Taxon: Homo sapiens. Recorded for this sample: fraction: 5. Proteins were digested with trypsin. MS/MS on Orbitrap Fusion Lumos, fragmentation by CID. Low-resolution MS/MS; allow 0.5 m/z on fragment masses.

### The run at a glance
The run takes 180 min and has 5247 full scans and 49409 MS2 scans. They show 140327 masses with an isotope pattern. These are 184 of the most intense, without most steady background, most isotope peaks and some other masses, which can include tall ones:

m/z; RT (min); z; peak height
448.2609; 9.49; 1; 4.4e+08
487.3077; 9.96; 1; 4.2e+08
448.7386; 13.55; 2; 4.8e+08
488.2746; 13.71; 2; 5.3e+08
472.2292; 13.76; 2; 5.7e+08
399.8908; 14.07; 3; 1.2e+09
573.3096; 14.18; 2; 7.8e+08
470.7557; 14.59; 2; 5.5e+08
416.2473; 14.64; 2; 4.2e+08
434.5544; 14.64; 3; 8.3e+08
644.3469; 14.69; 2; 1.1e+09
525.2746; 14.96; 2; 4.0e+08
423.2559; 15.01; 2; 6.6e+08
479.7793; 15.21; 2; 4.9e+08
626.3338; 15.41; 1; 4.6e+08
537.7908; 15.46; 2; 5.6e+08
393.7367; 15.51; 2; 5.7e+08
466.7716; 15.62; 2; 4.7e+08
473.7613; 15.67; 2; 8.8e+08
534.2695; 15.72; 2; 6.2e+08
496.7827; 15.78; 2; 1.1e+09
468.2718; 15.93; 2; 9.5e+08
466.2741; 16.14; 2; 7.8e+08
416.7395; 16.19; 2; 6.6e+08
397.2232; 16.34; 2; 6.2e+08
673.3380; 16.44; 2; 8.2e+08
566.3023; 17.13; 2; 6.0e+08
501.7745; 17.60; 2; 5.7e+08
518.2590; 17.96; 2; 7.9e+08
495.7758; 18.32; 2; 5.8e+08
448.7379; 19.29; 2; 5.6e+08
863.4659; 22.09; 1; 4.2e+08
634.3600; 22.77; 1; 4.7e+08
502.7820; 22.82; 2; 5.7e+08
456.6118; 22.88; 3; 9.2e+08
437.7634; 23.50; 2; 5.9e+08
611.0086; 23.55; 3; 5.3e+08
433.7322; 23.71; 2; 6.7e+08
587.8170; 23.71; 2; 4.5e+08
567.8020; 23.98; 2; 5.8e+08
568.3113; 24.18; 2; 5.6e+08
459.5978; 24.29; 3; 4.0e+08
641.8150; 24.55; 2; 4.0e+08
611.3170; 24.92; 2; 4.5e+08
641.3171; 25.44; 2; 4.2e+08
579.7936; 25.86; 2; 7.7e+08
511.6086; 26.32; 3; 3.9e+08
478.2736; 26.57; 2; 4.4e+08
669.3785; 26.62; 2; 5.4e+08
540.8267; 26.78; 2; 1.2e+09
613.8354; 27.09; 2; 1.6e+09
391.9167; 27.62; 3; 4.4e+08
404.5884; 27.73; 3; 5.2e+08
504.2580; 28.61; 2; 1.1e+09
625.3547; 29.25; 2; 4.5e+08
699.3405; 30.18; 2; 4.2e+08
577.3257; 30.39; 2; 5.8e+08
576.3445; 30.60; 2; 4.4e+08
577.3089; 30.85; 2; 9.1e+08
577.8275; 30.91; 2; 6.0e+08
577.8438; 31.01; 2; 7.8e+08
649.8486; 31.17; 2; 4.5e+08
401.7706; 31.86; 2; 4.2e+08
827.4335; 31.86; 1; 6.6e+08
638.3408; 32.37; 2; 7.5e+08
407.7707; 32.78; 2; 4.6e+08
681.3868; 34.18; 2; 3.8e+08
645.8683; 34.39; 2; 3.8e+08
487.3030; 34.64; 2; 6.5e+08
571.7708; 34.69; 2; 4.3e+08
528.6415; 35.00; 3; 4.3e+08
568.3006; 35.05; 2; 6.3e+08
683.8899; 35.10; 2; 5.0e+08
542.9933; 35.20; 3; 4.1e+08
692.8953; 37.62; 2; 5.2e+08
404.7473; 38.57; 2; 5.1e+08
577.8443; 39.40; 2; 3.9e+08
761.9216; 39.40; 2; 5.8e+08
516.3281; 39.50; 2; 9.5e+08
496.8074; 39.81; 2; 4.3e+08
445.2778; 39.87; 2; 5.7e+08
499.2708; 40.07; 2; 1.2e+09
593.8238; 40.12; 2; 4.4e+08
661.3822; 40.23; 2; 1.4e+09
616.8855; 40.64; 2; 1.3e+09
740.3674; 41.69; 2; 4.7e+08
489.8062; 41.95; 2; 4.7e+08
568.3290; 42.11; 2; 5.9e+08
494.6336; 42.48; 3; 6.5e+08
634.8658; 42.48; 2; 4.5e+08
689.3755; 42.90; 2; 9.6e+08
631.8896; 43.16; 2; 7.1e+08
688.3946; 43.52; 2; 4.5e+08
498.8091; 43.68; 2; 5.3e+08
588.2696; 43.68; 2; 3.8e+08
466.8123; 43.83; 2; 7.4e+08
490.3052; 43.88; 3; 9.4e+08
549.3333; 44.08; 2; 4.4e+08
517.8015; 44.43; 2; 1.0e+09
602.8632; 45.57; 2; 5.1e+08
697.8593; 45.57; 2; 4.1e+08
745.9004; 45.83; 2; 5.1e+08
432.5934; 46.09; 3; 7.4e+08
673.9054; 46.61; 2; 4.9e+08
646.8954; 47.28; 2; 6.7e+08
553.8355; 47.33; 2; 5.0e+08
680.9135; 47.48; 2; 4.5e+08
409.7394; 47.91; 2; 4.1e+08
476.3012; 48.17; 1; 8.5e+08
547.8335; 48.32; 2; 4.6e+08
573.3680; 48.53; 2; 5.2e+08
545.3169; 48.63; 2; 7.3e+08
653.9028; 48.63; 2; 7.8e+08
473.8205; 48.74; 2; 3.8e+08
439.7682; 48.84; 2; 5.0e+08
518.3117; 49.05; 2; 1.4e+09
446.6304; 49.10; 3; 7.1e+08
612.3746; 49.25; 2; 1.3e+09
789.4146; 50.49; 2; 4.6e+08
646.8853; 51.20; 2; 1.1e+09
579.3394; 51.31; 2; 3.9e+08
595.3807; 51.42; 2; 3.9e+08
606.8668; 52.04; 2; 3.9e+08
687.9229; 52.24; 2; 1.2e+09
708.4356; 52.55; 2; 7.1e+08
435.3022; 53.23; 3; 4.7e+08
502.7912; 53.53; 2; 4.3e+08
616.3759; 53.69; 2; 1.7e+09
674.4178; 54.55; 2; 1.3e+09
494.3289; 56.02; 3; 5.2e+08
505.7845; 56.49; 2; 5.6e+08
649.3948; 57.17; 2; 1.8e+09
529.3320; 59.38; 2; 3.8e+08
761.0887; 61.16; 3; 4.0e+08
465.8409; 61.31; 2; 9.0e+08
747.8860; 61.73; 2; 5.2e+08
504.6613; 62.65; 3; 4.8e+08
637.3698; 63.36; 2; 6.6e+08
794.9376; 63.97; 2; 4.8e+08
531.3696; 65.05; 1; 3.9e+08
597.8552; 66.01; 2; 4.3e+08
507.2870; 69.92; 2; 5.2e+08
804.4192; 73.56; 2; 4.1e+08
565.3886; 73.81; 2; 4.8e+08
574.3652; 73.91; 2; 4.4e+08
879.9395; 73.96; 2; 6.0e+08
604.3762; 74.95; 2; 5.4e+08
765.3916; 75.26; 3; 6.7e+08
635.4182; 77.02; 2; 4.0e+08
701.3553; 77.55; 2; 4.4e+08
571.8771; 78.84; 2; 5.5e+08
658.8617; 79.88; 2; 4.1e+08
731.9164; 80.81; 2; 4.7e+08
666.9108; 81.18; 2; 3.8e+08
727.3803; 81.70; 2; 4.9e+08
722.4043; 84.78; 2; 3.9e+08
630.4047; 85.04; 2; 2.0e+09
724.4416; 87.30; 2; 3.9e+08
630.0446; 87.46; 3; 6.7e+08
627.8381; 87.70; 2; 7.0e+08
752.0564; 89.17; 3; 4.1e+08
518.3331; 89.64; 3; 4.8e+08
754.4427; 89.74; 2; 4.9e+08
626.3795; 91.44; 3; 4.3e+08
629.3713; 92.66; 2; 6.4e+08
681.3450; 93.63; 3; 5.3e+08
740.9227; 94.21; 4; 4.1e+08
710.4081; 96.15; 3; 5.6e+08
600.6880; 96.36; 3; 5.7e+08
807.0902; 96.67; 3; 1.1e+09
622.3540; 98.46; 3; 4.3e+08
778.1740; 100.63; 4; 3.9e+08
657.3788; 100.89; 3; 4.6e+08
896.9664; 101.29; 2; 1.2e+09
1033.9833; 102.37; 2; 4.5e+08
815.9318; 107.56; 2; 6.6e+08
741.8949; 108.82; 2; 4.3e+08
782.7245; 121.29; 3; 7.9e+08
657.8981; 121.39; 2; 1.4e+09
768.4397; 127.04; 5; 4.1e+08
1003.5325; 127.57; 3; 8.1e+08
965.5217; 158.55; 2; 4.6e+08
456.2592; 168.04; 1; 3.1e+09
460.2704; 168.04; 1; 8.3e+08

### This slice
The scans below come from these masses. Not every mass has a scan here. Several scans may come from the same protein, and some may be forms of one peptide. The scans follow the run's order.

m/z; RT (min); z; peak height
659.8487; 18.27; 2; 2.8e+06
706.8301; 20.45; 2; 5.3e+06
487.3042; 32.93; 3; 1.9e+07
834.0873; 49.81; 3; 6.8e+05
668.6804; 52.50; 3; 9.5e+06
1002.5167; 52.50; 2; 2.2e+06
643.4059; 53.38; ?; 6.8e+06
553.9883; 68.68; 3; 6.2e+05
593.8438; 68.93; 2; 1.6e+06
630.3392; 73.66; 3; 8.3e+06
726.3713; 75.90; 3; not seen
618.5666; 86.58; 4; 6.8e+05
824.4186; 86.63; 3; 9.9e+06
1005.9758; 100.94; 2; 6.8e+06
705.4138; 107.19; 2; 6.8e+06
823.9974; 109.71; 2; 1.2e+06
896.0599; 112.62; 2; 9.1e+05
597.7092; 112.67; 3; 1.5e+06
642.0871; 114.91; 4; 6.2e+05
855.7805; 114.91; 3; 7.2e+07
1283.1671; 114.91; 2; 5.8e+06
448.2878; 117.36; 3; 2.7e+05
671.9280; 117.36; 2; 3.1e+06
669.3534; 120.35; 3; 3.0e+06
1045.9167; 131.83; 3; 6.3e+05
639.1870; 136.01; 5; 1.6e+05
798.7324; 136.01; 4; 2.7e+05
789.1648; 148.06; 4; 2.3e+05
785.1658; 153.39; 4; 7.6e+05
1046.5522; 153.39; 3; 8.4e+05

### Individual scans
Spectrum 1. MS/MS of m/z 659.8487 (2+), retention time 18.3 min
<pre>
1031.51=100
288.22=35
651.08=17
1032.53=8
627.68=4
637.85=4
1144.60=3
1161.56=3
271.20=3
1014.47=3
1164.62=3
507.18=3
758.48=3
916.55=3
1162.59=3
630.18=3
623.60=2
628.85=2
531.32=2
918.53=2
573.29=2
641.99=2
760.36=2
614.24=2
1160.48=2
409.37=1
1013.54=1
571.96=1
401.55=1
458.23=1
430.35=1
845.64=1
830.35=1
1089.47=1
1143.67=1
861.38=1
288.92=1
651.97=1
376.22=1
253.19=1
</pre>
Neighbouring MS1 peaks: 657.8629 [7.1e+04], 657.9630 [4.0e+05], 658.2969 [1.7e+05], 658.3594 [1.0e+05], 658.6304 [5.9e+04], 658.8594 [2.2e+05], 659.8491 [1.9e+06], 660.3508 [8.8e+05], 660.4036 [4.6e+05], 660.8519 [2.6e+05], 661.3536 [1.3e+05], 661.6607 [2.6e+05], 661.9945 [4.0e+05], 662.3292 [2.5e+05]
Ranked matches:
1. (tmt)-GNGTAQSADLR (99%)
Peak annotations: y2 = 288.22 | b6 = 758.48 | b8 = 916.55 | b9 = 1031.51 | b10 = 1144.60 | y2-17 = 271.20 | precursor-18^2+ = 651.08

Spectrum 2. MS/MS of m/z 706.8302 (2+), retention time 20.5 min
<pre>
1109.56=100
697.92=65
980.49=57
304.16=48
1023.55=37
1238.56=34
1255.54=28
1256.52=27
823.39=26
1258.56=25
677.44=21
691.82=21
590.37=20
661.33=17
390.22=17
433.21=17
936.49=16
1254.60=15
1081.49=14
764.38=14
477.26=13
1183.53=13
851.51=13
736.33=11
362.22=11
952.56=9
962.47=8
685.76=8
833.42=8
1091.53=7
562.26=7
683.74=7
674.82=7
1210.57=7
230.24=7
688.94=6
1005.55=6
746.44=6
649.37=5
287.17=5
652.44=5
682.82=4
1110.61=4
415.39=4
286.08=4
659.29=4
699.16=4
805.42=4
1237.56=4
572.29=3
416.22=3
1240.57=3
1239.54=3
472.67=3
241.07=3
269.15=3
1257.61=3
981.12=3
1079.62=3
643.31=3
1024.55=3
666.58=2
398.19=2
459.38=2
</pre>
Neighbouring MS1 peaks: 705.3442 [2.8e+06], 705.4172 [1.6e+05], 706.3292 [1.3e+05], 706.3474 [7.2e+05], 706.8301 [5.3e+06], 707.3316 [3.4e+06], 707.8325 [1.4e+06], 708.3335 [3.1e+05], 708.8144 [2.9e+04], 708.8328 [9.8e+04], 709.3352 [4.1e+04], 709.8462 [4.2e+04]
Ranked matches:
1. (tmt)-C(cam)SLSSSEEER (99%)
Peak annotations: y2 = 304.16 | y3 = 433.21 | y6 = 736.33 | y7 = 823.39 | y8 = 936.49 | y9 = 1023.55 | b1 = 390.22 | b2 = 477.26 | b3 = 590.37 | b4 = 677.44 | b5 = 764.38 | b6 = 851.51 | b7 = 980.49 | b8 = 1109.56 | b9 = 1238.56 | y2-17 = 287.17 | y7-18 = 805.42 | y9-18 = 1005.55 | b2-18 = 459.38 | b3-18 = 572.29 | b4-18 = 659.29 | b5-18 = 746.44 | b6-18 = 833.42 | b7-18 = 962.47 | b8-18 = 1091.53 | a1 = 362.22 | a8 = 1081.49 | a9 = 1210.57 | precursor-18^2+ = 697.92 | y9 isotope = 1024.55 | b8 isotope = 1110.61 | b9 isotope = 1239.54

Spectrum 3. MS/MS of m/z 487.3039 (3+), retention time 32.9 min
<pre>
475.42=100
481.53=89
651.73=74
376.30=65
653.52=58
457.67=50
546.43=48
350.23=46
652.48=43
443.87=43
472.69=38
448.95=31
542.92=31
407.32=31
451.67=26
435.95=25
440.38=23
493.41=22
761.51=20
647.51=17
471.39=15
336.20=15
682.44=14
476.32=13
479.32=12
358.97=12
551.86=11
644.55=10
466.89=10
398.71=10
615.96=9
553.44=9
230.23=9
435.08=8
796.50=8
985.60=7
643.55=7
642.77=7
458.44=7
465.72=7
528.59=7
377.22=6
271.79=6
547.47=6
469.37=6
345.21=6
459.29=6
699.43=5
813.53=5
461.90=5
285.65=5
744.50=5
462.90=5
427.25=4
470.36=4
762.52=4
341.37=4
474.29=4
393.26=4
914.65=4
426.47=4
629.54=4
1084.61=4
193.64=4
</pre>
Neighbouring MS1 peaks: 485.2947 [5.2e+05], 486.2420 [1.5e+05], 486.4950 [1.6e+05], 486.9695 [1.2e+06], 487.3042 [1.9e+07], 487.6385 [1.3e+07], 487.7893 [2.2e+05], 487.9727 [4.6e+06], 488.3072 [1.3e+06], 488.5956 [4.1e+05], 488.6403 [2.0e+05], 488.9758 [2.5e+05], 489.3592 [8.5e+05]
Ranked matches:
1. (tmt)-RALENTAVK(tmt) (99%)
Peak annotations: y1 = 376.30 | y2 = 475.42 | y3 = 546.43 | y4 = 647.51 | y5 = 761.51 | b4 = 699.43 | b4^2+ = 350.23 | b5 = 813.53 | b5^2+ = 407.32 | b6 = 914.65 | b6^2+ = 457.67 | b7 = 985.60 | b8 = 1084.61 | b8^2+ = 542.92 | y5-17 = 744.50 | b2-17 = 440.38 | b3-17 = 553.44 | b4-17 = 682.44 | b4-18^2+ = 341.37 | b5-17 = 796.50 | b6-18^2+ = 448.95 | b7^2+ or y7-18^2+ = 493.41 | precursor-18^3+ = 481.53 | y1 isotope = 377.22 | y2 isotope = 476.32 | y3 isotope = 547.47 | y5 isotope = 762.52

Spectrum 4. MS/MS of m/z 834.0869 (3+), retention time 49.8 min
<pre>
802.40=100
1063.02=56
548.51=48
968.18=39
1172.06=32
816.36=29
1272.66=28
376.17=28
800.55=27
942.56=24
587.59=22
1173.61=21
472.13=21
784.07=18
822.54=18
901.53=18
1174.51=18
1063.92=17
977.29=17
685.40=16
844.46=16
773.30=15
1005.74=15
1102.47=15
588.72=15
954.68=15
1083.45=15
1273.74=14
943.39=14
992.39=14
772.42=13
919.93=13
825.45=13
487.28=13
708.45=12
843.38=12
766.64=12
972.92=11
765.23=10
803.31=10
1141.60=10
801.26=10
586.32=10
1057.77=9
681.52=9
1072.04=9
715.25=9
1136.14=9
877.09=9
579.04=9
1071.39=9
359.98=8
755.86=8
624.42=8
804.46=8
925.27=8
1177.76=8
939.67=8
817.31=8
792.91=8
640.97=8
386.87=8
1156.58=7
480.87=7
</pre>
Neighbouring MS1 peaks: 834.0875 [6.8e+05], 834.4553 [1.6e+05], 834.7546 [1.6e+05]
Ranked matches:
1. (tmt)-EQVEQVC(cam)AVQQAESHGDK(tmt) (99%)
Peak annotations: y1 = 376.17 | y3 = 548.51 | y4 = 685.40 | y5 = 772.42 | y5^2+ = 386.87 | y6 = 901.53 | b2 = 487.28 | b3 = 586.32 | b5 = 843.38 | b6 = 942.56 | b7 = 1102.47 | b8 = 1173.61 | b9 = 1272.66 | b11^2+ = 765.23 | b12^2+ = 800.55 | b15^2+ = 977.29 | b16^2+ = 1005.74 | b17^2+ = 1063.02 | b5-18 = 825.45 | b8-17 = 1156.58 | b11-18^2+ = 755.86 | b15-18^2+ = 968.18 | b6 isotope = 943.39 | b8 isotope = 1174.51 | b9 isotope = 1273.74

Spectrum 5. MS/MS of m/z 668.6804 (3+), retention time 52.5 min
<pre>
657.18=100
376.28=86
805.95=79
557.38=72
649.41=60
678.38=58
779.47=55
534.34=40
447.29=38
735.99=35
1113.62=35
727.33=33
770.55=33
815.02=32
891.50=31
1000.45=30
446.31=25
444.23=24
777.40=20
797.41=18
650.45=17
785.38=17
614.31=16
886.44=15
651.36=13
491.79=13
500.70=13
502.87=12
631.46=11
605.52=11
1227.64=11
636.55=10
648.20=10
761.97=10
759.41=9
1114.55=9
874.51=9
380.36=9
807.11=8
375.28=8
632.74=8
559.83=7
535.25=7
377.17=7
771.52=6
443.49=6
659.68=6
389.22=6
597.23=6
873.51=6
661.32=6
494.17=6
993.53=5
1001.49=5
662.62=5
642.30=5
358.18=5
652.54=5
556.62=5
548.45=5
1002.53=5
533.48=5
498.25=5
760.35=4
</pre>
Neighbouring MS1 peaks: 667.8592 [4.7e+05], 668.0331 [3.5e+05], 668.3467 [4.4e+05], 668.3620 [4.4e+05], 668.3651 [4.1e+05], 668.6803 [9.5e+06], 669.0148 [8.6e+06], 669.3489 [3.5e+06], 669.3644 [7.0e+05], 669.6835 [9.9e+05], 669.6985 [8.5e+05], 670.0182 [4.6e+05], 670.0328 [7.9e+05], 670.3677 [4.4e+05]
Ranked matches:
1. (tmt)-VDPEDTNLNQDSAK(tmt) (99%)
Peak annotations: y1 = 376.28 | y2 = 447.29 | y3 = 534.34 | y4 = 649.41 | y5 = 777.40 | y5^2+ = 389.22 | y6 = 891.50 | y6^2+ = 446.31 | y7^2+ = 502.87 | y8^2+ = 559.83 | b2 = 444.23 | b5 = 785.38 | b6 = 886.44 | b7 = 1000.45 | b7^2+ = 500.70 | b8 = 1113.62 | b8^2+ = 557.38 | b9 = 1227.64 | b9^2+ = 614.31 | b10^2+ = 678.38 | b11^2+ = 735.99 | b12^2+ = 779.47 | b13^2+ = 815.02 | y1-18 = 358.18 | y4-18 = 631.46 | y5-18 = 759.41 | y6-18 = 873.51 | y6-17 = 874.51 | b7-18^2+ = 491.79 | b8-18^2+ = 548.45 | b9-18^2+ = 605.52 | b12-18^2+ = 770.55 | b13-18^2+ = 805.95 | y1 isotope = 377.17 | y3 isotope = 535.25 | y4 isotope = 650.45 | b7 isotope = 1001.49 | b8 isotope = 1114.55

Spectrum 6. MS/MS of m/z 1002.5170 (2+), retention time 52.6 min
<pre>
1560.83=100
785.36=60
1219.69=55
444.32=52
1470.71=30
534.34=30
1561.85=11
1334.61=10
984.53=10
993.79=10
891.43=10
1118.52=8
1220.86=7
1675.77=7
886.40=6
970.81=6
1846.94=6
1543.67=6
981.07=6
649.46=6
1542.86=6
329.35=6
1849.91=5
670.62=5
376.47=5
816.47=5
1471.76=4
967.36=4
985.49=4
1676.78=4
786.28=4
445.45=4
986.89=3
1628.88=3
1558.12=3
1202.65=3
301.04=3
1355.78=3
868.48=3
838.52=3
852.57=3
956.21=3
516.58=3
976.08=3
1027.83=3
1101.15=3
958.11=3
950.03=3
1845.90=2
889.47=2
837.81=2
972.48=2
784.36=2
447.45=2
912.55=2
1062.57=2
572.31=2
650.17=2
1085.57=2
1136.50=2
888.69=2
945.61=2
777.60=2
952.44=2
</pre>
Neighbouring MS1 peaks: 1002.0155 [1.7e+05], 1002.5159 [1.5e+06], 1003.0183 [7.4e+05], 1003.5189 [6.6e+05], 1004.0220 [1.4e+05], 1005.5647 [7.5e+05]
The same neutral mass as scan 5, in a different charge state and at about the same time. The peaks in common include scan 5's b5, b6, y1, y2, y3, y4, y5 and y6.
Ranked matches:
1. (tmt)-VDPEDTNLNQDSAK(tmt) (99%)
Peak annotations: y1 = 376.47 | y2 = 447.45 | y3 = 534.34 | y4 = 649.46 | y5 = 777.60 | y6 = 891.43 | y8 = 1118.52 | y9 = 1219.69 | y10 = 1334.61 | y12 = 1560.83 | y13 = 1675.77 | y13^2+ = 838.52 | b1 = 329.35 | b2 = 444.32 | b5 = 785.36 | b6 = 886.40 | b10 = 1355.78 | b11 = 1470.71 | b13 = 1628.88 | y9-17 = 1202.65 | y12-18 = 1542.86 | y12-17 = 1543.67 | b6-18 = 868.48 | a7 = 972.48 | a8 = 1085.57 | precursor-18^2+ = 993.79 | b2 isotope = 445.45 | b5 isotope = 786.28 | y9 isotope = 1220.86 | b11 isotope = 1471.76 | y12 isotope = 1561.85 | y13 isotope = 1676.78

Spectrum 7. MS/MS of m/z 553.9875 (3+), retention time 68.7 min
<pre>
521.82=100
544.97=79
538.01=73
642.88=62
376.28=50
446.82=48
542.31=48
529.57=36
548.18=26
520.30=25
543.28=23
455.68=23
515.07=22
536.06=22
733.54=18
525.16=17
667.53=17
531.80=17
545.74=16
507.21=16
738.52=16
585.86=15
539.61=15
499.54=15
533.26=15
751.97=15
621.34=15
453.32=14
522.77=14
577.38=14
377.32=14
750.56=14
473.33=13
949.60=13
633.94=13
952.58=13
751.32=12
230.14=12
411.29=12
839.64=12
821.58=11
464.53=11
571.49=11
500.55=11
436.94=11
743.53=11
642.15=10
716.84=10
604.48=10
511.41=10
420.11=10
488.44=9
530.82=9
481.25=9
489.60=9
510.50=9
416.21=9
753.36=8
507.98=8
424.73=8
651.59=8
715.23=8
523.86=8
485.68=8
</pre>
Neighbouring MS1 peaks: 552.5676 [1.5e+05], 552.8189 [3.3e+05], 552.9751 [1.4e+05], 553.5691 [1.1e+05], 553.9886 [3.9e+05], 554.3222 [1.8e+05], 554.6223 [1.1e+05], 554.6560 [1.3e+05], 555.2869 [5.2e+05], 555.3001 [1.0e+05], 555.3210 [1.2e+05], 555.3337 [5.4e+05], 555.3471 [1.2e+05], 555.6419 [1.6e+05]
Ranked matches:
1. (tmt)-QVPIATAENMK(tmt) (99%)
Peak annotations: y1 = 376.28 | y2 = 507.21 | y3 = 621.34 | y4 = 750.56 | b4 = 667.53 | b5 = 738.52 | b6 = 839.64 | b8^2+ = 520.30 | b9^2+ = 577.38 | b10^2+ = 642.88 | y8-18^2+ = 544.97 | b7-18^2+ = 446.82 | y5^2+ or b6-18^2+ = 411.29 | y5 or b6-18 = 821.58 | precursor-18^3+ = 548.18 | y1 isotope = 377.32

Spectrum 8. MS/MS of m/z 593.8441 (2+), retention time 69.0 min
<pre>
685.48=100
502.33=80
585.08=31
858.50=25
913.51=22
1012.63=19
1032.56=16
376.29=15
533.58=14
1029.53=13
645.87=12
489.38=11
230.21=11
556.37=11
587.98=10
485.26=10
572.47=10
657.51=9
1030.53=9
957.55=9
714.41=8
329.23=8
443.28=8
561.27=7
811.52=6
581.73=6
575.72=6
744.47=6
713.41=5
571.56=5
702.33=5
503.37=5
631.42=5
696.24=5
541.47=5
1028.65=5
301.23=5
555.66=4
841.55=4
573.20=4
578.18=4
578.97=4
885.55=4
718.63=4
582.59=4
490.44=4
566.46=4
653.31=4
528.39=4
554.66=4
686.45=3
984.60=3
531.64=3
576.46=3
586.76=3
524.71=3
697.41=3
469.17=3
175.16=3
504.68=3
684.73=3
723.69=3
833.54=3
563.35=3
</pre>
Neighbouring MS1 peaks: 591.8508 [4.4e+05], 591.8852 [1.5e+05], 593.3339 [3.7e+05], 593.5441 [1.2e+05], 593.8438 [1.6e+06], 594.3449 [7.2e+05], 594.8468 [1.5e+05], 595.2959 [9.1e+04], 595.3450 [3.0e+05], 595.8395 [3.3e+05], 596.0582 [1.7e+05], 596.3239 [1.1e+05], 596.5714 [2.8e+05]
Ranked matches:
1. (tmt)-VNLEPMVR (99%)
Peak annotations: y1 = 175.16 | y4 = 502.33 | y5 = 631.42 | y6 = 744.47 | y7 = 858.50 | b1 = 329.23 | b2 = 443.28 | b3 = 556.37 | b4 = 685.48 | b6 = 913.51 | b7 = 1012.63 | y4-17 = 485.26 | a1 = 301.23 | a3 = 528.39 | a6 = 885.55 | a7 = 984.60 | precursor-18^2+ = 585.08 | y4 isotope = 503.37 | b4 isotope = 686.45

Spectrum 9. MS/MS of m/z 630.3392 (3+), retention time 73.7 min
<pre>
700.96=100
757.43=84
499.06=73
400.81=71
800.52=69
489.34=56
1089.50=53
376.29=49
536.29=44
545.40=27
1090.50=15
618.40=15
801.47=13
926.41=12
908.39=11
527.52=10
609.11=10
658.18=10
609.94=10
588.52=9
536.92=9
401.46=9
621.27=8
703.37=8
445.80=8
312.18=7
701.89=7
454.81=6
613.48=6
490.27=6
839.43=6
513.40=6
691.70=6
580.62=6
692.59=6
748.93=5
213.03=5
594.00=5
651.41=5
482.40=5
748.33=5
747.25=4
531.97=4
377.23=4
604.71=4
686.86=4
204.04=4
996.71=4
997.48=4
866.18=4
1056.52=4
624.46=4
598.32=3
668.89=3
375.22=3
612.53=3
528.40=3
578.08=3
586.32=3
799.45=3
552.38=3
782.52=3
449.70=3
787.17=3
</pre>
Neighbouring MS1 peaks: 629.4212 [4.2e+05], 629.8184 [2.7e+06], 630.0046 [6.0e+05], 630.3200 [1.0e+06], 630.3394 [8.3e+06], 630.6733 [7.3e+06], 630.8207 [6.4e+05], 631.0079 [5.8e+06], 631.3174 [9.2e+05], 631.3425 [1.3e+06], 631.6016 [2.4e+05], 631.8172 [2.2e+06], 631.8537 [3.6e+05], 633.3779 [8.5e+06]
Ranked matches: no reliable match

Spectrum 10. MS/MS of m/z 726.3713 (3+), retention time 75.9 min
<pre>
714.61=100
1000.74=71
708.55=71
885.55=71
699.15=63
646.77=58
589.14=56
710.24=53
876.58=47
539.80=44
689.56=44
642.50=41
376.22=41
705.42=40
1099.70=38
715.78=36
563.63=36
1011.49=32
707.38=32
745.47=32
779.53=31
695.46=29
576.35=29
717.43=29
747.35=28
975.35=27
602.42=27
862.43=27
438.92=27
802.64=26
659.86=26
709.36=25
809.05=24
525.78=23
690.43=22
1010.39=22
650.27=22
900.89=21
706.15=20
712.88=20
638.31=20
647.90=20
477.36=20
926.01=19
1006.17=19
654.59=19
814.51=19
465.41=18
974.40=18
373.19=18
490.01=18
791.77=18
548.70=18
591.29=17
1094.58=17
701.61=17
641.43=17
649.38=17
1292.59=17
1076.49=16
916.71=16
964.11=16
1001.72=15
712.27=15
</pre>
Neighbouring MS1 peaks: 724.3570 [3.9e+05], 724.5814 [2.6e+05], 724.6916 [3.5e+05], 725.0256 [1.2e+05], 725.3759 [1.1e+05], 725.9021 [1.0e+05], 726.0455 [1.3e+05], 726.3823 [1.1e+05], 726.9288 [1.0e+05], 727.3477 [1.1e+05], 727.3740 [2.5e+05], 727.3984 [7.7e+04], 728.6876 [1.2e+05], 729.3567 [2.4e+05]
Ranked matches:
1. (tmt)-ASYGHSM(ox)VVDPWGTVVAR (95%)
Peak annotations: y6 = 602.42 | y8 = 885.55 | y9 = 1000.74 | y10 = 1099.70 | b5 = 745.47 | b5^2+ = 373.19 | b8^2+ = 539.80 | b9^2+ = 589.14 | b10 = 1292.59 | b10^2+ = 646.77 | b11^2+ = 695.46 | b12-18^2+ = 779.53 | y9 isotope = 1001.72

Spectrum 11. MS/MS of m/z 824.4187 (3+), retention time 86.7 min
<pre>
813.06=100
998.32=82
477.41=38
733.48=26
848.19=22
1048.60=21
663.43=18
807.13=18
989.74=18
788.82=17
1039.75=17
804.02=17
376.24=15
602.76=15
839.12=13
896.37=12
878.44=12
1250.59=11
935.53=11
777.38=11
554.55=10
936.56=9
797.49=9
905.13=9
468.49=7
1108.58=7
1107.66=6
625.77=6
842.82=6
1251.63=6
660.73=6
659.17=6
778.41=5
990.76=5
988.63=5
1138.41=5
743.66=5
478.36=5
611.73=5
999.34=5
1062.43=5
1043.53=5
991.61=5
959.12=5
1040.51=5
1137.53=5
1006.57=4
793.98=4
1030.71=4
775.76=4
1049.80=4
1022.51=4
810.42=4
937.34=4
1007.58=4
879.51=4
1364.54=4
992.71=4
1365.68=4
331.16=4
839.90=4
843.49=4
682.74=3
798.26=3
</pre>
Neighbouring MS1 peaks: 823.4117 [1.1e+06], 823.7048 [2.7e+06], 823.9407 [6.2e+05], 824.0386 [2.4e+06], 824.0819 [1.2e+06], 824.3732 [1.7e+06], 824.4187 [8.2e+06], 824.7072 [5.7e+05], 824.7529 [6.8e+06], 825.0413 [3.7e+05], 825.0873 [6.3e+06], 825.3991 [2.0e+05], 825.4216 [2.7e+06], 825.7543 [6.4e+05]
Ranked matches:
1. (tmt)-TPASSDFSDLNTQTNWTK(tmt) (99%)
Peak annotations: y1 = 376.24 | y2 = 477.41 | y3 = 663.43 | y4 = 777.38 | y5 = 878.44 | y6 = 1006.57 | y7 = 1107.66 | y7^2+ = 554.55 | b1 = 331.16 | b7 = 935.53 | b9 = 1137.53 | b10 = 1250.59 | b10^2+ = 625.77 | b11 = 1364.54 | b12^2+ = 733.48 | b13^2+ = 797.49 | b14^2+ = 848.19 | b15^2+ = 905.13 | b16^2+ = 998.32 | b17^2+ = 1048.60 | y6-18 = 988.63 | b14-18^2+ = 839.12 | b17-18^2+ = 1039.75 | y2 isotope = 478.36 | y4 isotope = 778.41 | y5 isotope = 879.51 | b10 isotope = 1251.63 | b11 isotope = 1365.68

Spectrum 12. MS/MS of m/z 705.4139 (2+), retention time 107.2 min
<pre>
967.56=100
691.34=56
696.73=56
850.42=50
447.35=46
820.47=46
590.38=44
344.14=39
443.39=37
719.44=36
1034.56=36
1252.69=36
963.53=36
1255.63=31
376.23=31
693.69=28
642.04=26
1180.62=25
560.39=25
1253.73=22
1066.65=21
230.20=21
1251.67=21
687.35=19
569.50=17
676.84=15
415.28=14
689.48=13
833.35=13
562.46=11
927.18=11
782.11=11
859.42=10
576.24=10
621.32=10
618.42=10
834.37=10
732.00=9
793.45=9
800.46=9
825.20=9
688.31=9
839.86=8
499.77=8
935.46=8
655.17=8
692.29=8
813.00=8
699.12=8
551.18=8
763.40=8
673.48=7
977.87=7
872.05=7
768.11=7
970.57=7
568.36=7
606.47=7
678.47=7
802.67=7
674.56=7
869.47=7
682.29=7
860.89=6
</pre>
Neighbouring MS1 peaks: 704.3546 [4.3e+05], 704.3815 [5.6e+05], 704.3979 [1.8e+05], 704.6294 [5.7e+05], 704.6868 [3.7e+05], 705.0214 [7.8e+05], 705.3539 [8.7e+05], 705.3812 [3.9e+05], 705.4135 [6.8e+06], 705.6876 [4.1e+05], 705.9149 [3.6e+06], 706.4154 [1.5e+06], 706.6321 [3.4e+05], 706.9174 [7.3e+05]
Ranked matches:
1. (tmt)-NVFEMIAK(tmt) (99%)
Peak annotations: y1 = 376.23 | y2 = 447.35 | y3 = 560.39 | y4 = 691.34 | y5 = 820.47 | y6 = 967.56 | y7 = 1066.65 | b1 = 344.14 | b2 = 443.39 | b3 = 590.38 | b4 = 719.44 | b5 = 850.42 | b6 = 963.53 | b7 = 1034.56 | y4-18 = 673.48 | b5-17 = 833.35 | a2 = 415.28 | a3 = 562.46 | precursor-18^2+ = 696.73 | y4 isotope = 692.29

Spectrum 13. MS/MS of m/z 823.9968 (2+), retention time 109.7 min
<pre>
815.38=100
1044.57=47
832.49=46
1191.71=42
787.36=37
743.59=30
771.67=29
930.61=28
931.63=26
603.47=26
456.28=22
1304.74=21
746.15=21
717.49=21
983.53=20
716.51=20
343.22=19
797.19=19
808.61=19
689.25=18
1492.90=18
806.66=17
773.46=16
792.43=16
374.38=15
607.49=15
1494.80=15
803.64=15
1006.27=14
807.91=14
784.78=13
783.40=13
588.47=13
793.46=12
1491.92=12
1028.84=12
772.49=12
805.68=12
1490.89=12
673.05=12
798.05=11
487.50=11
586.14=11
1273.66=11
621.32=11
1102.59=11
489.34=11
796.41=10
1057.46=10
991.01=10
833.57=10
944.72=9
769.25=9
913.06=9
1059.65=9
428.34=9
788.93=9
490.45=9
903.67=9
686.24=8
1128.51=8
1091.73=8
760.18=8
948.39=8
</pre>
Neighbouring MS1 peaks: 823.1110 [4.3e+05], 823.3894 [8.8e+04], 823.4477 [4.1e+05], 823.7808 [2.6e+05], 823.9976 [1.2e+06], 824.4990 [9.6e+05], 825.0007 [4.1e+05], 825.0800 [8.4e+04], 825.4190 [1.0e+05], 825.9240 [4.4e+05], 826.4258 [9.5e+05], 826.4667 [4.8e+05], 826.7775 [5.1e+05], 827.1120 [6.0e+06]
Ranked matches:
1. (tmt)-SGITEDARVLK(tmt) (99%)
Peak annotations: y2 = 489.34 | y6 = 930.61 | b2 = 374.38 | b3 = 487.50 | b5 = 717.49 | b6 = 832.49 | y3 or b4 = 588.47 | y7 or b8 = 1059.65 | precursor-18^2+ = 815.38 | b6 isotope = 833.57

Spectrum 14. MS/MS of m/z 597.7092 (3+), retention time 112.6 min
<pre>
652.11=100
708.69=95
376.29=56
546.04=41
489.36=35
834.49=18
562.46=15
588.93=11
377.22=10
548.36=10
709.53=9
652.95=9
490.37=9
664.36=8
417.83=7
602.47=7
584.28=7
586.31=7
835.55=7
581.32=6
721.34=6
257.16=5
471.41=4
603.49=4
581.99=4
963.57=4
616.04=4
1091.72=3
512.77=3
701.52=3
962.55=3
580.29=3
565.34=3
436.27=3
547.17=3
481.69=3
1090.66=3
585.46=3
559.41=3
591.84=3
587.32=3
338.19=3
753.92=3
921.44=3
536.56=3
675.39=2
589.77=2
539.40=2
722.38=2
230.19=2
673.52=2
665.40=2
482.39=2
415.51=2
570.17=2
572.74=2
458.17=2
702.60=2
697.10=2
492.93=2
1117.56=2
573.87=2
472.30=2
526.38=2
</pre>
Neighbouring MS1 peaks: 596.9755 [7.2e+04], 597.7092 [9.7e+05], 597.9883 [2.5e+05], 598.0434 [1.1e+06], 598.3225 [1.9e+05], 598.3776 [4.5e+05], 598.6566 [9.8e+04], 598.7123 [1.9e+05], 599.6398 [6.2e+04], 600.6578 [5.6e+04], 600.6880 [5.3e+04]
Ranked matches:
1. (tmt)-TYAVGIQQVLLK(tmt) (99%)
Peak annotations: y1 = 376.29 | y2 = 489.36 | y3 = 602.47 | y4 = 701.52 | b3 = 565.34 | b4 = 664.36 | b5 = 721.34 | b6 = 834.49 | b6^2+ = 417.83 | b7 = 962.55 | b8 = 1090.66 | b8^2+ = 546.04 | b10^2+ = 652.11 | b11^2+ = 708.69 | y1 isotope = 377.22 | y2 isotope = 490.37 | b4 isotope = 665.40 | y4 isotope = 702.60 | b5 isotope = 722.38 | b6 isotope = 835.55

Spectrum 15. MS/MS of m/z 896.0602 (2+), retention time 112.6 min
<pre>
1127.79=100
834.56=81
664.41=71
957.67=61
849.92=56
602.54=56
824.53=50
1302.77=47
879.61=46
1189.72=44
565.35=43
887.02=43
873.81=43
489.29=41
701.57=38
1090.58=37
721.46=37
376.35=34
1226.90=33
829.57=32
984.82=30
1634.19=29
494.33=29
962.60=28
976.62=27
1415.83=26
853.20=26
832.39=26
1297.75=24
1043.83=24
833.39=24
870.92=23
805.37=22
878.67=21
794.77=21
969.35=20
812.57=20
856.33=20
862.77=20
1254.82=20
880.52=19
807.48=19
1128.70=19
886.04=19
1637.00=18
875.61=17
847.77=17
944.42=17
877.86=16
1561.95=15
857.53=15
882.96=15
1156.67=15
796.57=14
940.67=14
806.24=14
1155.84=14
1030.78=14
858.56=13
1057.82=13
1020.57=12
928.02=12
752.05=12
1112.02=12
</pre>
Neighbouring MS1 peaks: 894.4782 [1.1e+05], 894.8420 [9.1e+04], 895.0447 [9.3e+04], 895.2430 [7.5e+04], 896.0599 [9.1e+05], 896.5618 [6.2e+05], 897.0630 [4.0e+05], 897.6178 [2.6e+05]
Same neutral mass as scan 14, at another charge and at about the same time. The peaks in common include that scan's b5, b6, b7, b8, y1, y2, y3 and y4.
Ranked matches:
1. (tmt)-TYAVGIQQVLLK(tmt) (99%)
Peak annotations: y1 = 376.35 | y2 = 489.29 | y3 = 602.54 | y4 = 701.57 | y5 = 829.57 | y6 = 957.67 | y8 = 1127.79 | y9 = 1226.90 | y10 = 1297.75 | b2 = 494.33 | b3 = 565.35 | b4 = 664.41 | b5 = 721.46 | b6 = 834.56 | b7 = 962.60 | b8 = 1090.58 | b9 = 1189.72 | b10 = 1302.77 | b11 = 1415.83 | y5-17 = 812.57 | y6-17 = 940.67 | precursor-18^2+ = 887.02 | y8 isotope = 1128.70

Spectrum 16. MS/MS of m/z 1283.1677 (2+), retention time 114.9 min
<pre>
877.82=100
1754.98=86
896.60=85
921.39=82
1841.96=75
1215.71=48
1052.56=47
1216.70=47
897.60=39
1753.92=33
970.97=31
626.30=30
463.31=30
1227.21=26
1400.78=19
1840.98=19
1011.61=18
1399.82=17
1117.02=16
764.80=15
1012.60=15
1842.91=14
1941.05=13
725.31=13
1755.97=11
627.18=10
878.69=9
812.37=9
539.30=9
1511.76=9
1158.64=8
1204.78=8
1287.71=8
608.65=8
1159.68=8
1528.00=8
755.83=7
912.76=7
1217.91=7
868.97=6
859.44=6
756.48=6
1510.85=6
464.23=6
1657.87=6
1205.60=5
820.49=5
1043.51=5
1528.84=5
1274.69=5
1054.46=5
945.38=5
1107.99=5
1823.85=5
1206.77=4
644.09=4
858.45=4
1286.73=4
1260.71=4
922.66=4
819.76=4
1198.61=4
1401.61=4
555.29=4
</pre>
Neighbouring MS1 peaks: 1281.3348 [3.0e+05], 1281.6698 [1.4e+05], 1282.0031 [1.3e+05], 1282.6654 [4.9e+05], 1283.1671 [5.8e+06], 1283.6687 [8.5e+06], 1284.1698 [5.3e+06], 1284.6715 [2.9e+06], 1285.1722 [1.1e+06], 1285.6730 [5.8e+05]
Ranked matches:
1. (ac)-AGYEYVSPEQLAGFDK(tmt)YK(tmt) (99%)
Peak annotations: y2 = 539.30 | y3 = 896.60 | y4 = 1011.61 | y5 = 1158.64 | y6 = 1215.71 | y7 = 1286.73 | y8 = 1399.82 | y9 = 1528.00 | y9^2+ = 764.80 | y11 = 1753.92 | y11^2+ = 877.82 | y12 = 1840.98 | y12^2+ = 921.39 | y13^2+ = 970.97 | y14^2+ = 1052.56 | y15^2+ = 1117.02 | b4 = 463.31 | b5 = 626.30 | b6 = 725.31 | b7 = 812.37 | y9-17 = 1510.85 | b4 isotope = 464.23 | b5 isotope = 627.18 | y3 isotope = 897.60 | y6 isotope = 1216.70 | y9 isotope = 1528.84

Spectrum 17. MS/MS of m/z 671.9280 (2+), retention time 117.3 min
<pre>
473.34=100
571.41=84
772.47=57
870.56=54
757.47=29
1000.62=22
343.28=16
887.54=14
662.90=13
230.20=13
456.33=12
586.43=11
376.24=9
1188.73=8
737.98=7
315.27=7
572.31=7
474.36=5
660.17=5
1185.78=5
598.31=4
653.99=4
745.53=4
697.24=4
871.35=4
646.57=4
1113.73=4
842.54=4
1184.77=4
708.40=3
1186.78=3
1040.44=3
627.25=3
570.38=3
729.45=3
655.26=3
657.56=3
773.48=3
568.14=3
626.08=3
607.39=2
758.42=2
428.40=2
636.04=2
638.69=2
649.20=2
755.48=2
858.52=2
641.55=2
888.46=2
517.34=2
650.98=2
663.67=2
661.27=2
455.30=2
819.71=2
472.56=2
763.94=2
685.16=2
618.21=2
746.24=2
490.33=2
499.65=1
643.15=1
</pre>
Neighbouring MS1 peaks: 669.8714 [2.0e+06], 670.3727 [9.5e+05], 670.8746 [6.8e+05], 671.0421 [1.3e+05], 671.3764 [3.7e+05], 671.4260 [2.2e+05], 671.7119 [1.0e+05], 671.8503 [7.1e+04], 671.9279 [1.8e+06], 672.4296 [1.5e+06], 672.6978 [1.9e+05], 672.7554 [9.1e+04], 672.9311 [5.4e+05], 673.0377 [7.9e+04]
Ranked matches:
1. (tmt)-IIDWIPK(tmt) (99%)
Peak annotations: y1 = 376.24 | y2 = 473.34 | y3 = 586.43 | y4 = 772.47 | y5 = 887.54 | y6 = 1000.62 | b1 = 343.28 | b2 = 456.33 | b3 = 571.41 | b4 = 757.47 | b5 = 870.56 | y2-18 = 455.30 | y4-17 = 755.48 | a1 = 315.27 | a2 = 428.40 | a4 = 729.45 | a5 = 842.54 | precursor-18^2+ = 662.90 | y2 isotope = 474.36 | b3 isotope = 572.31 | b4 isotope = 758.42 | y4 isotope = 773.48 | y5 isotope = 888.46

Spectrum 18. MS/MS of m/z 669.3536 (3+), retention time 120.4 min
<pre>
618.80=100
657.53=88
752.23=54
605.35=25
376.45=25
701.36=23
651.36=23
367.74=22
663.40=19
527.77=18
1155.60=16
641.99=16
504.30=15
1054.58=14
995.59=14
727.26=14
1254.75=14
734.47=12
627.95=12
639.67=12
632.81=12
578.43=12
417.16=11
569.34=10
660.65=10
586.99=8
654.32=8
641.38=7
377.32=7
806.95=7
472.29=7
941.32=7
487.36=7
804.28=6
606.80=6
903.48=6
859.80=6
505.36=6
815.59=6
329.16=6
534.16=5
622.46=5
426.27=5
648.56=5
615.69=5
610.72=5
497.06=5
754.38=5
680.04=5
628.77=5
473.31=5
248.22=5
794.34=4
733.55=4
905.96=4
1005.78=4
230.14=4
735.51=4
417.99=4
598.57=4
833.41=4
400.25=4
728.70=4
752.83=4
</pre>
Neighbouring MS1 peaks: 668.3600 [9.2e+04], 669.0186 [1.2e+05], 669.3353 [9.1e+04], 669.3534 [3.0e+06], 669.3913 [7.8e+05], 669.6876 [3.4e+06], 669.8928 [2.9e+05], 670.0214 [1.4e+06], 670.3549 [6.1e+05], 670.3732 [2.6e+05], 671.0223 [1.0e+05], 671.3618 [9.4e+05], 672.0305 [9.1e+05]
Ranked matches:
1. (tmt)-MNFGDFLTVM(ox)TQK(tmt) (99%)
Peak annotations: y1 = 376.45 | y2 = 504.30 | y3 = 605.35 | y5^2+ = 426.27 | y8^2+ = 606.80 | b3 = 622.46 | b5 = 794.34 | b6 = 941.32 | b7 = 1054.58 | b7^2+ = 527.77 | b8 = 1155.60 | b8^2+ = 578.43 | b9 = 1254.75 | b9^2+ = 627.95 | b10^2+ = 701.36 | y2-17 = 487.36 | y4-18 = 734.47 | y5-18 = 833.41 | b8-18^2+ = 569.34 | b9-18^2+ = 618.80 | b12-18^2+ = 806.95 | a4 = 651.36 | b11^2+ or y4 = 752.23 | precursor-18^3+ = 663.40 | y1 isotope = 377.32 | y2 isotope = 505.36

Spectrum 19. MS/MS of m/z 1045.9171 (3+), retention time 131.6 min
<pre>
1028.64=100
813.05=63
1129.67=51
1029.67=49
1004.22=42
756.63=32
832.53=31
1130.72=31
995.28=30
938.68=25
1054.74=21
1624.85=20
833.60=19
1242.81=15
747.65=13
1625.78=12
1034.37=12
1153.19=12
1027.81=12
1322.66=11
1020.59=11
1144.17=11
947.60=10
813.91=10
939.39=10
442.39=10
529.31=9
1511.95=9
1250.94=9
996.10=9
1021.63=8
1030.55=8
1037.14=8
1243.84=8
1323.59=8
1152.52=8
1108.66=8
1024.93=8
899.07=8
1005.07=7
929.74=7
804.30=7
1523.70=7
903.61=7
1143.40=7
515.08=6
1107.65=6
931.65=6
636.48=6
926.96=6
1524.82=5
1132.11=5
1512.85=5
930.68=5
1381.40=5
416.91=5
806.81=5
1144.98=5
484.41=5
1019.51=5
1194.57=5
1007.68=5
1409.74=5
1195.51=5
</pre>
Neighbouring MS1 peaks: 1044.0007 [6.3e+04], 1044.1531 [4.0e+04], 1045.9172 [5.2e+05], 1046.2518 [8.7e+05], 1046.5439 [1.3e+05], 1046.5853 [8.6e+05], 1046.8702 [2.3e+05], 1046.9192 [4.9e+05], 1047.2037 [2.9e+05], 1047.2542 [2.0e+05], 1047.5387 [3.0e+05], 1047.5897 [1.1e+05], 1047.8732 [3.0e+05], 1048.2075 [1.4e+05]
Ranked matches:
1. (tmt)-VISPSSGYSSQSNTPTALTPVPVFLK(tmt) (99%)
Peak annotations: y3 = 636.48 | y5 = 832.53 | y5^2+ = 416.91 | y6 = 931.65 | y7 = 1028.64 | y8 = 1129.67 | y9 = 1242.81 | y12 = 1511.95 | y12^2+ = 756.63 | b2 = 442.39 | b3 = 529.31 | b8 = 1020.59 | b9 = 1107.65 | b10 = 1194.57 | b11 = 1322.66 | b12 = 1409.74 | b13 = 1523.70 | b14 = 1624.85 | b14^2+ = 813.05 | b17^2+ = 947.60 | b18^2+ = 1004.22 | b19^2+ = 1054.74 | b21^2+ = 1152.52 | b23^2+ = 1250.94 | b17-18^2+ = 938.68 | b18-18^2+ = 995.28 | y5 isotope = 833.60 | b8 isotope = 1021.63 | y7 isotope = 1029.67 | y8 isotope = 1130.72 | y9 isotope = 1243.84 | b11 isotope = 1323.59 | y12 isotope = 1512.85 | b13 isotope = 1524.82 | b14 isotope = 1625.78

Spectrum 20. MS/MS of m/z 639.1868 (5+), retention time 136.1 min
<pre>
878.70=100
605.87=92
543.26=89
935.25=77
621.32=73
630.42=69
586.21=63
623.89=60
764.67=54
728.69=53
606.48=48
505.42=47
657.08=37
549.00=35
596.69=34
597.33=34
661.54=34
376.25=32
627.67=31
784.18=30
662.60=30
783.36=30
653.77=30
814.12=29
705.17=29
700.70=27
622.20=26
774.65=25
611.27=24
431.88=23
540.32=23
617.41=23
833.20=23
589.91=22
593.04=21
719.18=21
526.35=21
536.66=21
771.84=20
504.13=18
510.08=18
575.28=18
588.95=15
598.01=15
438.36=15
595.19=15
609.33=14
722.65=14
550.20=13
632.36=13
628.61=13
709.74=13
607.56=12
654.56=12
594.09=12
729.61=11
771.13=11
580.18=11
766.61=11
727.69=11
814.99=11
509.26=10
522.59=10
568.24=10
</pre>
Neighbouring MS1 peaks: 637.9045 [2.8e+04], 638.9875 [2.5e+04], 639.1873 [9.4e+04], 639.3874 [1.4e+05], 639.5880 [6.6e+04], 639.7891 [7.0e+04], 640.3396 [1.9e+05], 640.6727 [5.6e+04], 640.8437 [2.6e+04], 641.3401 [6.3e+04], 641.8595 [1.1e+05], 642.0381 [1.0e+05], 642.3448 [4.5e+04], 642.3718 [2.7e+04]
Ranked matches:
1. (tmt)-LIK(tmt)EELQSQVELLNSFEK(tmt)K(tmt) (99%)
Peak annotations: y1 = 376.25 | y5^2+ = 549.00 | y10^2+ = 833.20 | y12^3+ = 627.67 | b7^2+ = 657.08 | b8^2+ = 700.70 | b9^2+ = 764.67 | b10^2+ = 814.12 | b11^2+ = 878.70 | b12^2+ = 935.25 | b2-18 = 438.36

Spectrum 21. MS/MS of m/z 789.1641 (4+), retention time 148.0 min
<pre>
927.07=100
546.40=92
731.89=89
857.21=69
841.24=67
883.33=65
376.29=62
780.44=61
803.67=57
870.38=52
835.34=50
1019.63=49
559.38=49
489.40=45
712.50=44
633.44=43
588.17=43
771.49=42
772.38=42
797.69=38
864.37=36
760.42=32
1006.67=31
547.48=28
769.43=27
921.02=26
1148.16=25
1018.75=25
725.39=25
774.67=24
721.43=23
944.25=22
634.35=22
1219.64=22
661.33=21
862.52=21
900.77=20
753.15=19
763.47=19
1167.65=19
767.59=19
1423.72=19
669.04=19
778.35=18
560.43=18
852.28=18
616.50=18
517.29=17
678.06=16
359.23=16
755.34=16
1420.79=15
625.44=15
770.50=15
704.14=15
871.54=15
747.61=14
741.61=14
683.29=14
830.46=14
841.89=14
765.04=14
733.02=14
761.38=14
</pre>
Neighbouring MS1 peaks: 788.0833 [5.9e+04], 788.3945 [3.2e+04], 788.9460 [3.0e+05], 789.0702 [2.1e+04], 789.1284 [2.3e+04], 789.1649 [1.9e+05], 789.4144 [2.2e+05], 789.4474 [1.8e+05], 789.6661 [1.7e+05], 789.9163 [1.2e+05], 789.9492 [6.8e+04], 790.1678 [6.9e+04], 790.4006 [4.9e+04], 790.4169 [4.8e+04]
Ranked matches:
1. (tmt)-GTQLMN(deam)GTSM(ox)SSPNAC(cam)GGIALILSGLK(tmt) (65%)
2. (tmt)-GTQLM(ox)N(deam)GTSMSSPNAC(cam)GGIALILSGLK(tmt) (5%)
Same sequence; the site is what is uncertain.
Peak annotations, taking the likeliest candidate: y1 = 376.29 | y2 = 489.40 | y3 = 546.40 | y4 = 633.44 | y15^2+ = 857.21 | y16^2+ = 900.77 | y17^2+ = 944.25 | b5 = 760.42 | b8^2+ = 517.29 | b15^2+ = 862.52 | b21^2+ = 1148.16 | y1-17 = 359.23 | y4-17 = 616.50 | b12-18 = 1423.72 | y3 isotope = 547.48 | y4 isotope = 634.35 | b5 isotope = 761.38

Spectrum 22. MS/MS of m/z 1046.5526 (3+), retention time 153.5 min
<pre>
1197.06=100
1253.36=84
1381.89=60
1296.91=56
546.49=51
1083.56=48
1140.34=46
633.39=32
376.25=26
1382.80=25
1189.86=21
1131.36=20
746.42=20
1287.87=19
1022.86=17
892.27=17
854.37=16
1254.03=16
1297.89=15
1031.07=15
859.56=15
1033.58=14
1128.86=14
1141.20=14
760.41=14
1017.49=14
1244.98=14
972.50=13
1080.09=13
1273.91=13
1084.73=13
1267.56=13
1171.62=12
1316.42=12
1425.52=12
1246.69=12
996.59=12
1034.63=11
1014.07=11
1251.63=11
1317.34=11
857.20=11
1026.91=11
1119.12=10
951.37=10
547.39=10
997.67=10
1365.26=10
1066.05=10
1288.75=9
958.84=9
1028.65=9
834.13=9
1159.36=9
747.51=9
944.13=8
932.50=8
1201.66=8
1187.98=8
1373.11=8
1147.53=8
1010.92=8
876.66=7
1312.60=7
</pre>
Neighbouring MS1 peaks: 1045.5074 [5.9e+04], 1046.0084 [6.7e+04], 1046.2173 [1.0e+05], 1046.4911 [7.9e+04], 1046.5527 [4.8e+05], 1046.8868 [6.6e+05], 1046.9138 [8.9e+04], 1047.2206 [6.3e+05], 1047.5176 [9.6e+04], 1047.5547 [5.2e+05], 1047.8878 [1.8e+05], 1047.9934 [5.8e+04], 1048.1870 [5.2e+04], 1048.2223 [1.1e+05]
Ranked matches:
1. (tmt)-GTQLMN(deam)GTSMSSPNAC(cam)GGIALILSGLK(tmt) (85%)
Peak annotations: y1 = 376.25 | y3 = 546.49 | y4 = 633.39 | y5 = 746.42 | y6 = 859.56 | y15^2+ = 857.20 | y17^2+ = 944.13 | y22^2+ = 1189.86 | b5 = 760.41 | b7 = 932.50 | b8 = 1033.58 | b10 = 1251.63 | b15^2+ = 854.37 | b20^2+ = 1083.56 | b21^2+ = 1140.34 | b22^2+ = 1197.06 | b23^2+ = 1253.36 | b24^2+ = 1296.91 | b26^2+ = 1381.89 | y3 isotope = 547.39 | y5 isotope = 747.51 | b8 isotope = 1034.63

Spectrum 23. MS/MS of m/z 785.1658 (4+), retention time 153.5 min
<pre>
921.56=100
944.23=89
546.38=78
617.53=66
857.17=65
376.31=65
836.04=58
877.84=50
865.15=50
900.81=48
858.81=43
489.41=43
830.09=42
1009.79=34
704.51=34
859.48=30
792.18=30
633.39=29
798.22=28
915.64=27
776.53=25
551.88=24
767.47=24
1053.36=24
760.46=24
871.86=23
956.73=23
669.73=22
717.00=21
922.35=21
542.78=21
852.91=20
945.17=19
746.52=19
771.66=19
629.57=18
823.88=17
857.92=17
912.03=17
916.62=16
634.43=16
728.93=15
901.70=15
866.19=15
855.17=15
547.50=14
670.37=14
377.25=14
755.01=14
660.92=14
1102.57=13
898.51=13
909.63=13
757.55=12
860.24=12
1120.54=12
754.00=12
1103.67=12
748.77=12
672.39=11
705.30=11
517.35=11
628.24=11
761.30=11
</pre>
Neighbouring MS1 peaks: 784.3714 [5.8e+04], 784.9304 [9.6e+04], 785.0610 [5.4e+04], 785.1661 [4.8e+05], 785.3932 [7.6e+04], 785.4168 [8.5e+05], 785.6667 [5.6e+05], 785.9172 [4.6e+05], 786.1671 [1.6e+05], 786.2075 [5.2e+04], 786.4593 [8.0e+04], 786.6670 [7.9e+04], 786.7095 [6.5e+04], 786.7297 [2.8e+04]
Same neutral mass as scan 22, at another charge and at about the same time. The peaks in common include that scan's b5, y1, y3, y4, y5, y6, y15^2+ and y17^2+.
Ranked matches:
1. (tmt)-GTQLMN(deam)GTSMSSPNAC(cam)GGIALILSGLK(tmt) (85%)
Peak annotations: y1 = 376.31 | y2 = 489.41 | y3 = 546.38 | y4 = 633.39 | y5 = 746.52 | y6 = 859.48 | y15^2+ = 857.17 | y16^2+ = 900.81 | y17^2+ = 944.23 | y18^2+ = 1009.79 | y19^2+ = 1053.36 | b5 = 760.46 | b9 = 1120.54 | b9-18 = 1102.57 | y1 isotope = 377.25 | y3 isotope = 547.50 | y4 isotope = 634.43 | b5 isotope = 761.30

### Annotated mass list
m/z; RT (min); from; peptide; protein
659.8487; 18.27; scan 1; (tmt)-GNGTAQSADLR; NAV2
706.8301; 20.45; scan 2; (tmt)-C(cam)SLSSSEEER; NHSL1
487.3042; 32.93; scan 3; (tmt)-RALENTAVK(tmt); TPP2
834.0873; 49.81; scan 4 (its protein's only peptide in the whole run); (tmt)-EQVEQVC(cam)AVQQAESHGDK(tmt); REV1 (rests on one peptide)
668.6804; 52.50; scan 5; (tmt)-VDPEDTNLNQDSAK(tmt); DNAJC21
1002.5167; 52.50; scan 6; (tmt)-VDPEDTNLNQDSAK(tmt); DNAJC21
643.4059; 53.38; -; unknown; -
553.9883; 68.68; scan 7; (tmt)-QVPIATAENMK(tmt); NAV2
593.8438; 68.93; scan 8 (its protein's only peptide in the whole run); (tmt)-VNLEPMVR; CCDC71L (rests on one peptide)
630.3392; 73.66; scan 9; unknown; -
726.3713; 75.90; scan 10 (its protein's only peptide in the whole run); (tmt)-ASYGHSM(ox)VVDPWGTVVAR; NIT1 (rests on one peptide)
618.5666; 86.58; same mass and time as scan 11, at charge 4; (tmt)-TPASSDFSDLNTQTNWTK(tmt); NHSL1
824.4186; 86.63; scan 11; (tmt)-TPASSDFSDLNTQTNWTK(tmt); NHSL1
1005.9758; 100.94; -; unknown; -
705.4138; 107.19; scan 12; (tmt)-NVFEMIAK(tmt); DNAJC21
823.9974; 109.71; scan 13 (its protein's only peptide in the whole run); (tmt)-SGITEDARVLK(tmt); MGA (rests on one peptide)
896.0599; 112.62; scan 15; (tmt)-TYAVGIQQVLLK(tmt); IPO8
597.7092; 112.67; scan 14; (tmt)-TYAVGIQQVLLK(tmt); IPO8
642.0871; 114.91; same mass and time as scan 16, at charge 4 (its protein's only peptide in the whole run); (ac)-AGYEYVSPEQLAGFDK(tmt)YK(tmt); SELENOI (rests on one peptide)
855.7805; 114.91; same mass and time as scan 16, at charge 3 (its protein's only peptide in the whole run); (ac)-AGYEYVSPEQLAGFDK(tmt)YK(tmt); SELENOI (rests on one peptide)
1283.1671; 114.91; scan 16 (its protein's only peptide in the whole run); (ac)-AGYEYVSPEQLAGFDK(tmt)YK(tmt); SELENOI (rests on one peptide)
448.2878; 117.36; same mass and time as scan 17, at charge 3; (tmt)-IIDWIPK(tmt); NAV2 (or a close relative)
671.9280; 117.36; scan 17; (tmt)-IIDWIPK(tmt); NAV2 (or a close relative)
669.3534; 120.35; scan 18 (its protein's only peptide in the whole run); (tmt)-MNFGDFLTVM(ox)TQK(tmt); CETN2 (rests on one peptide)
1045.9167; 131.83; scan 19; (tmt)-VISPSSGYSSQSNTPTALTPVPVFLK(tmt); NHSL1
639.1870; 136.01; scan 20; (tmt)-LIK(tmt)EELQSQVELLNSFEK(tmt)K(tmt); TPP2
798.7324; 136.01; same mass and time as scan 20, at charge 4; (tmt)-LIK(tmt)EELQSQVELLNSFEK(tmt)K(tmt); TPP2
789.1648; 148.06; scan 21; (tmt)-GTQLMN(deam)GTSM(ox)SSPNAC(cam)GGIALILSGLK(tmt) (uncertain); TPP2, if the peptide is right
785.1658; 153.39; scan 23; (tmt)-GTQLMN(deam)GTSMSSPNAC(cam)GGIALILSGLK(tmt); TPP2
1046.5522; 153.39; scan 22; (tmt)-GTQLMN(deam)GTSMSSPNAC(cam)GGIALILSGLK(tmt); TPP2

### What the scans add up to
- Scans 1, 7 and 17: 3 peptides of Neuron navigator 2 (NAV2, Q8IVL1). These scans cover residues 1333-1343, 1783-1793 and 2314-2320 of its 2488 residues. 1 of the peptides could also come from a close relative.
- Scans 2, 11 and 19: 3 peptides of NHS-like protein 1 (NHSL1, Q5SYE7). These scans cover residues 162-171, 180-197 and 849-874 of its 1610 residues.
- Scans 3, 20, 22 and 23: 3 peptides of Tripeptidyl-peptidase 2 (TPP2, P29144). These scans cover residues 169-187, 441-467 and 480-488 of its 1249 residues. Scan 21 may belong here too.
- Scans 5, 6 and 12: 2 peptides of DnaJ homolog subfamily C member 21 (DNAJC21, Q5F1R6). These scans cover residues 113-120 and 412-425 of its 531 residues.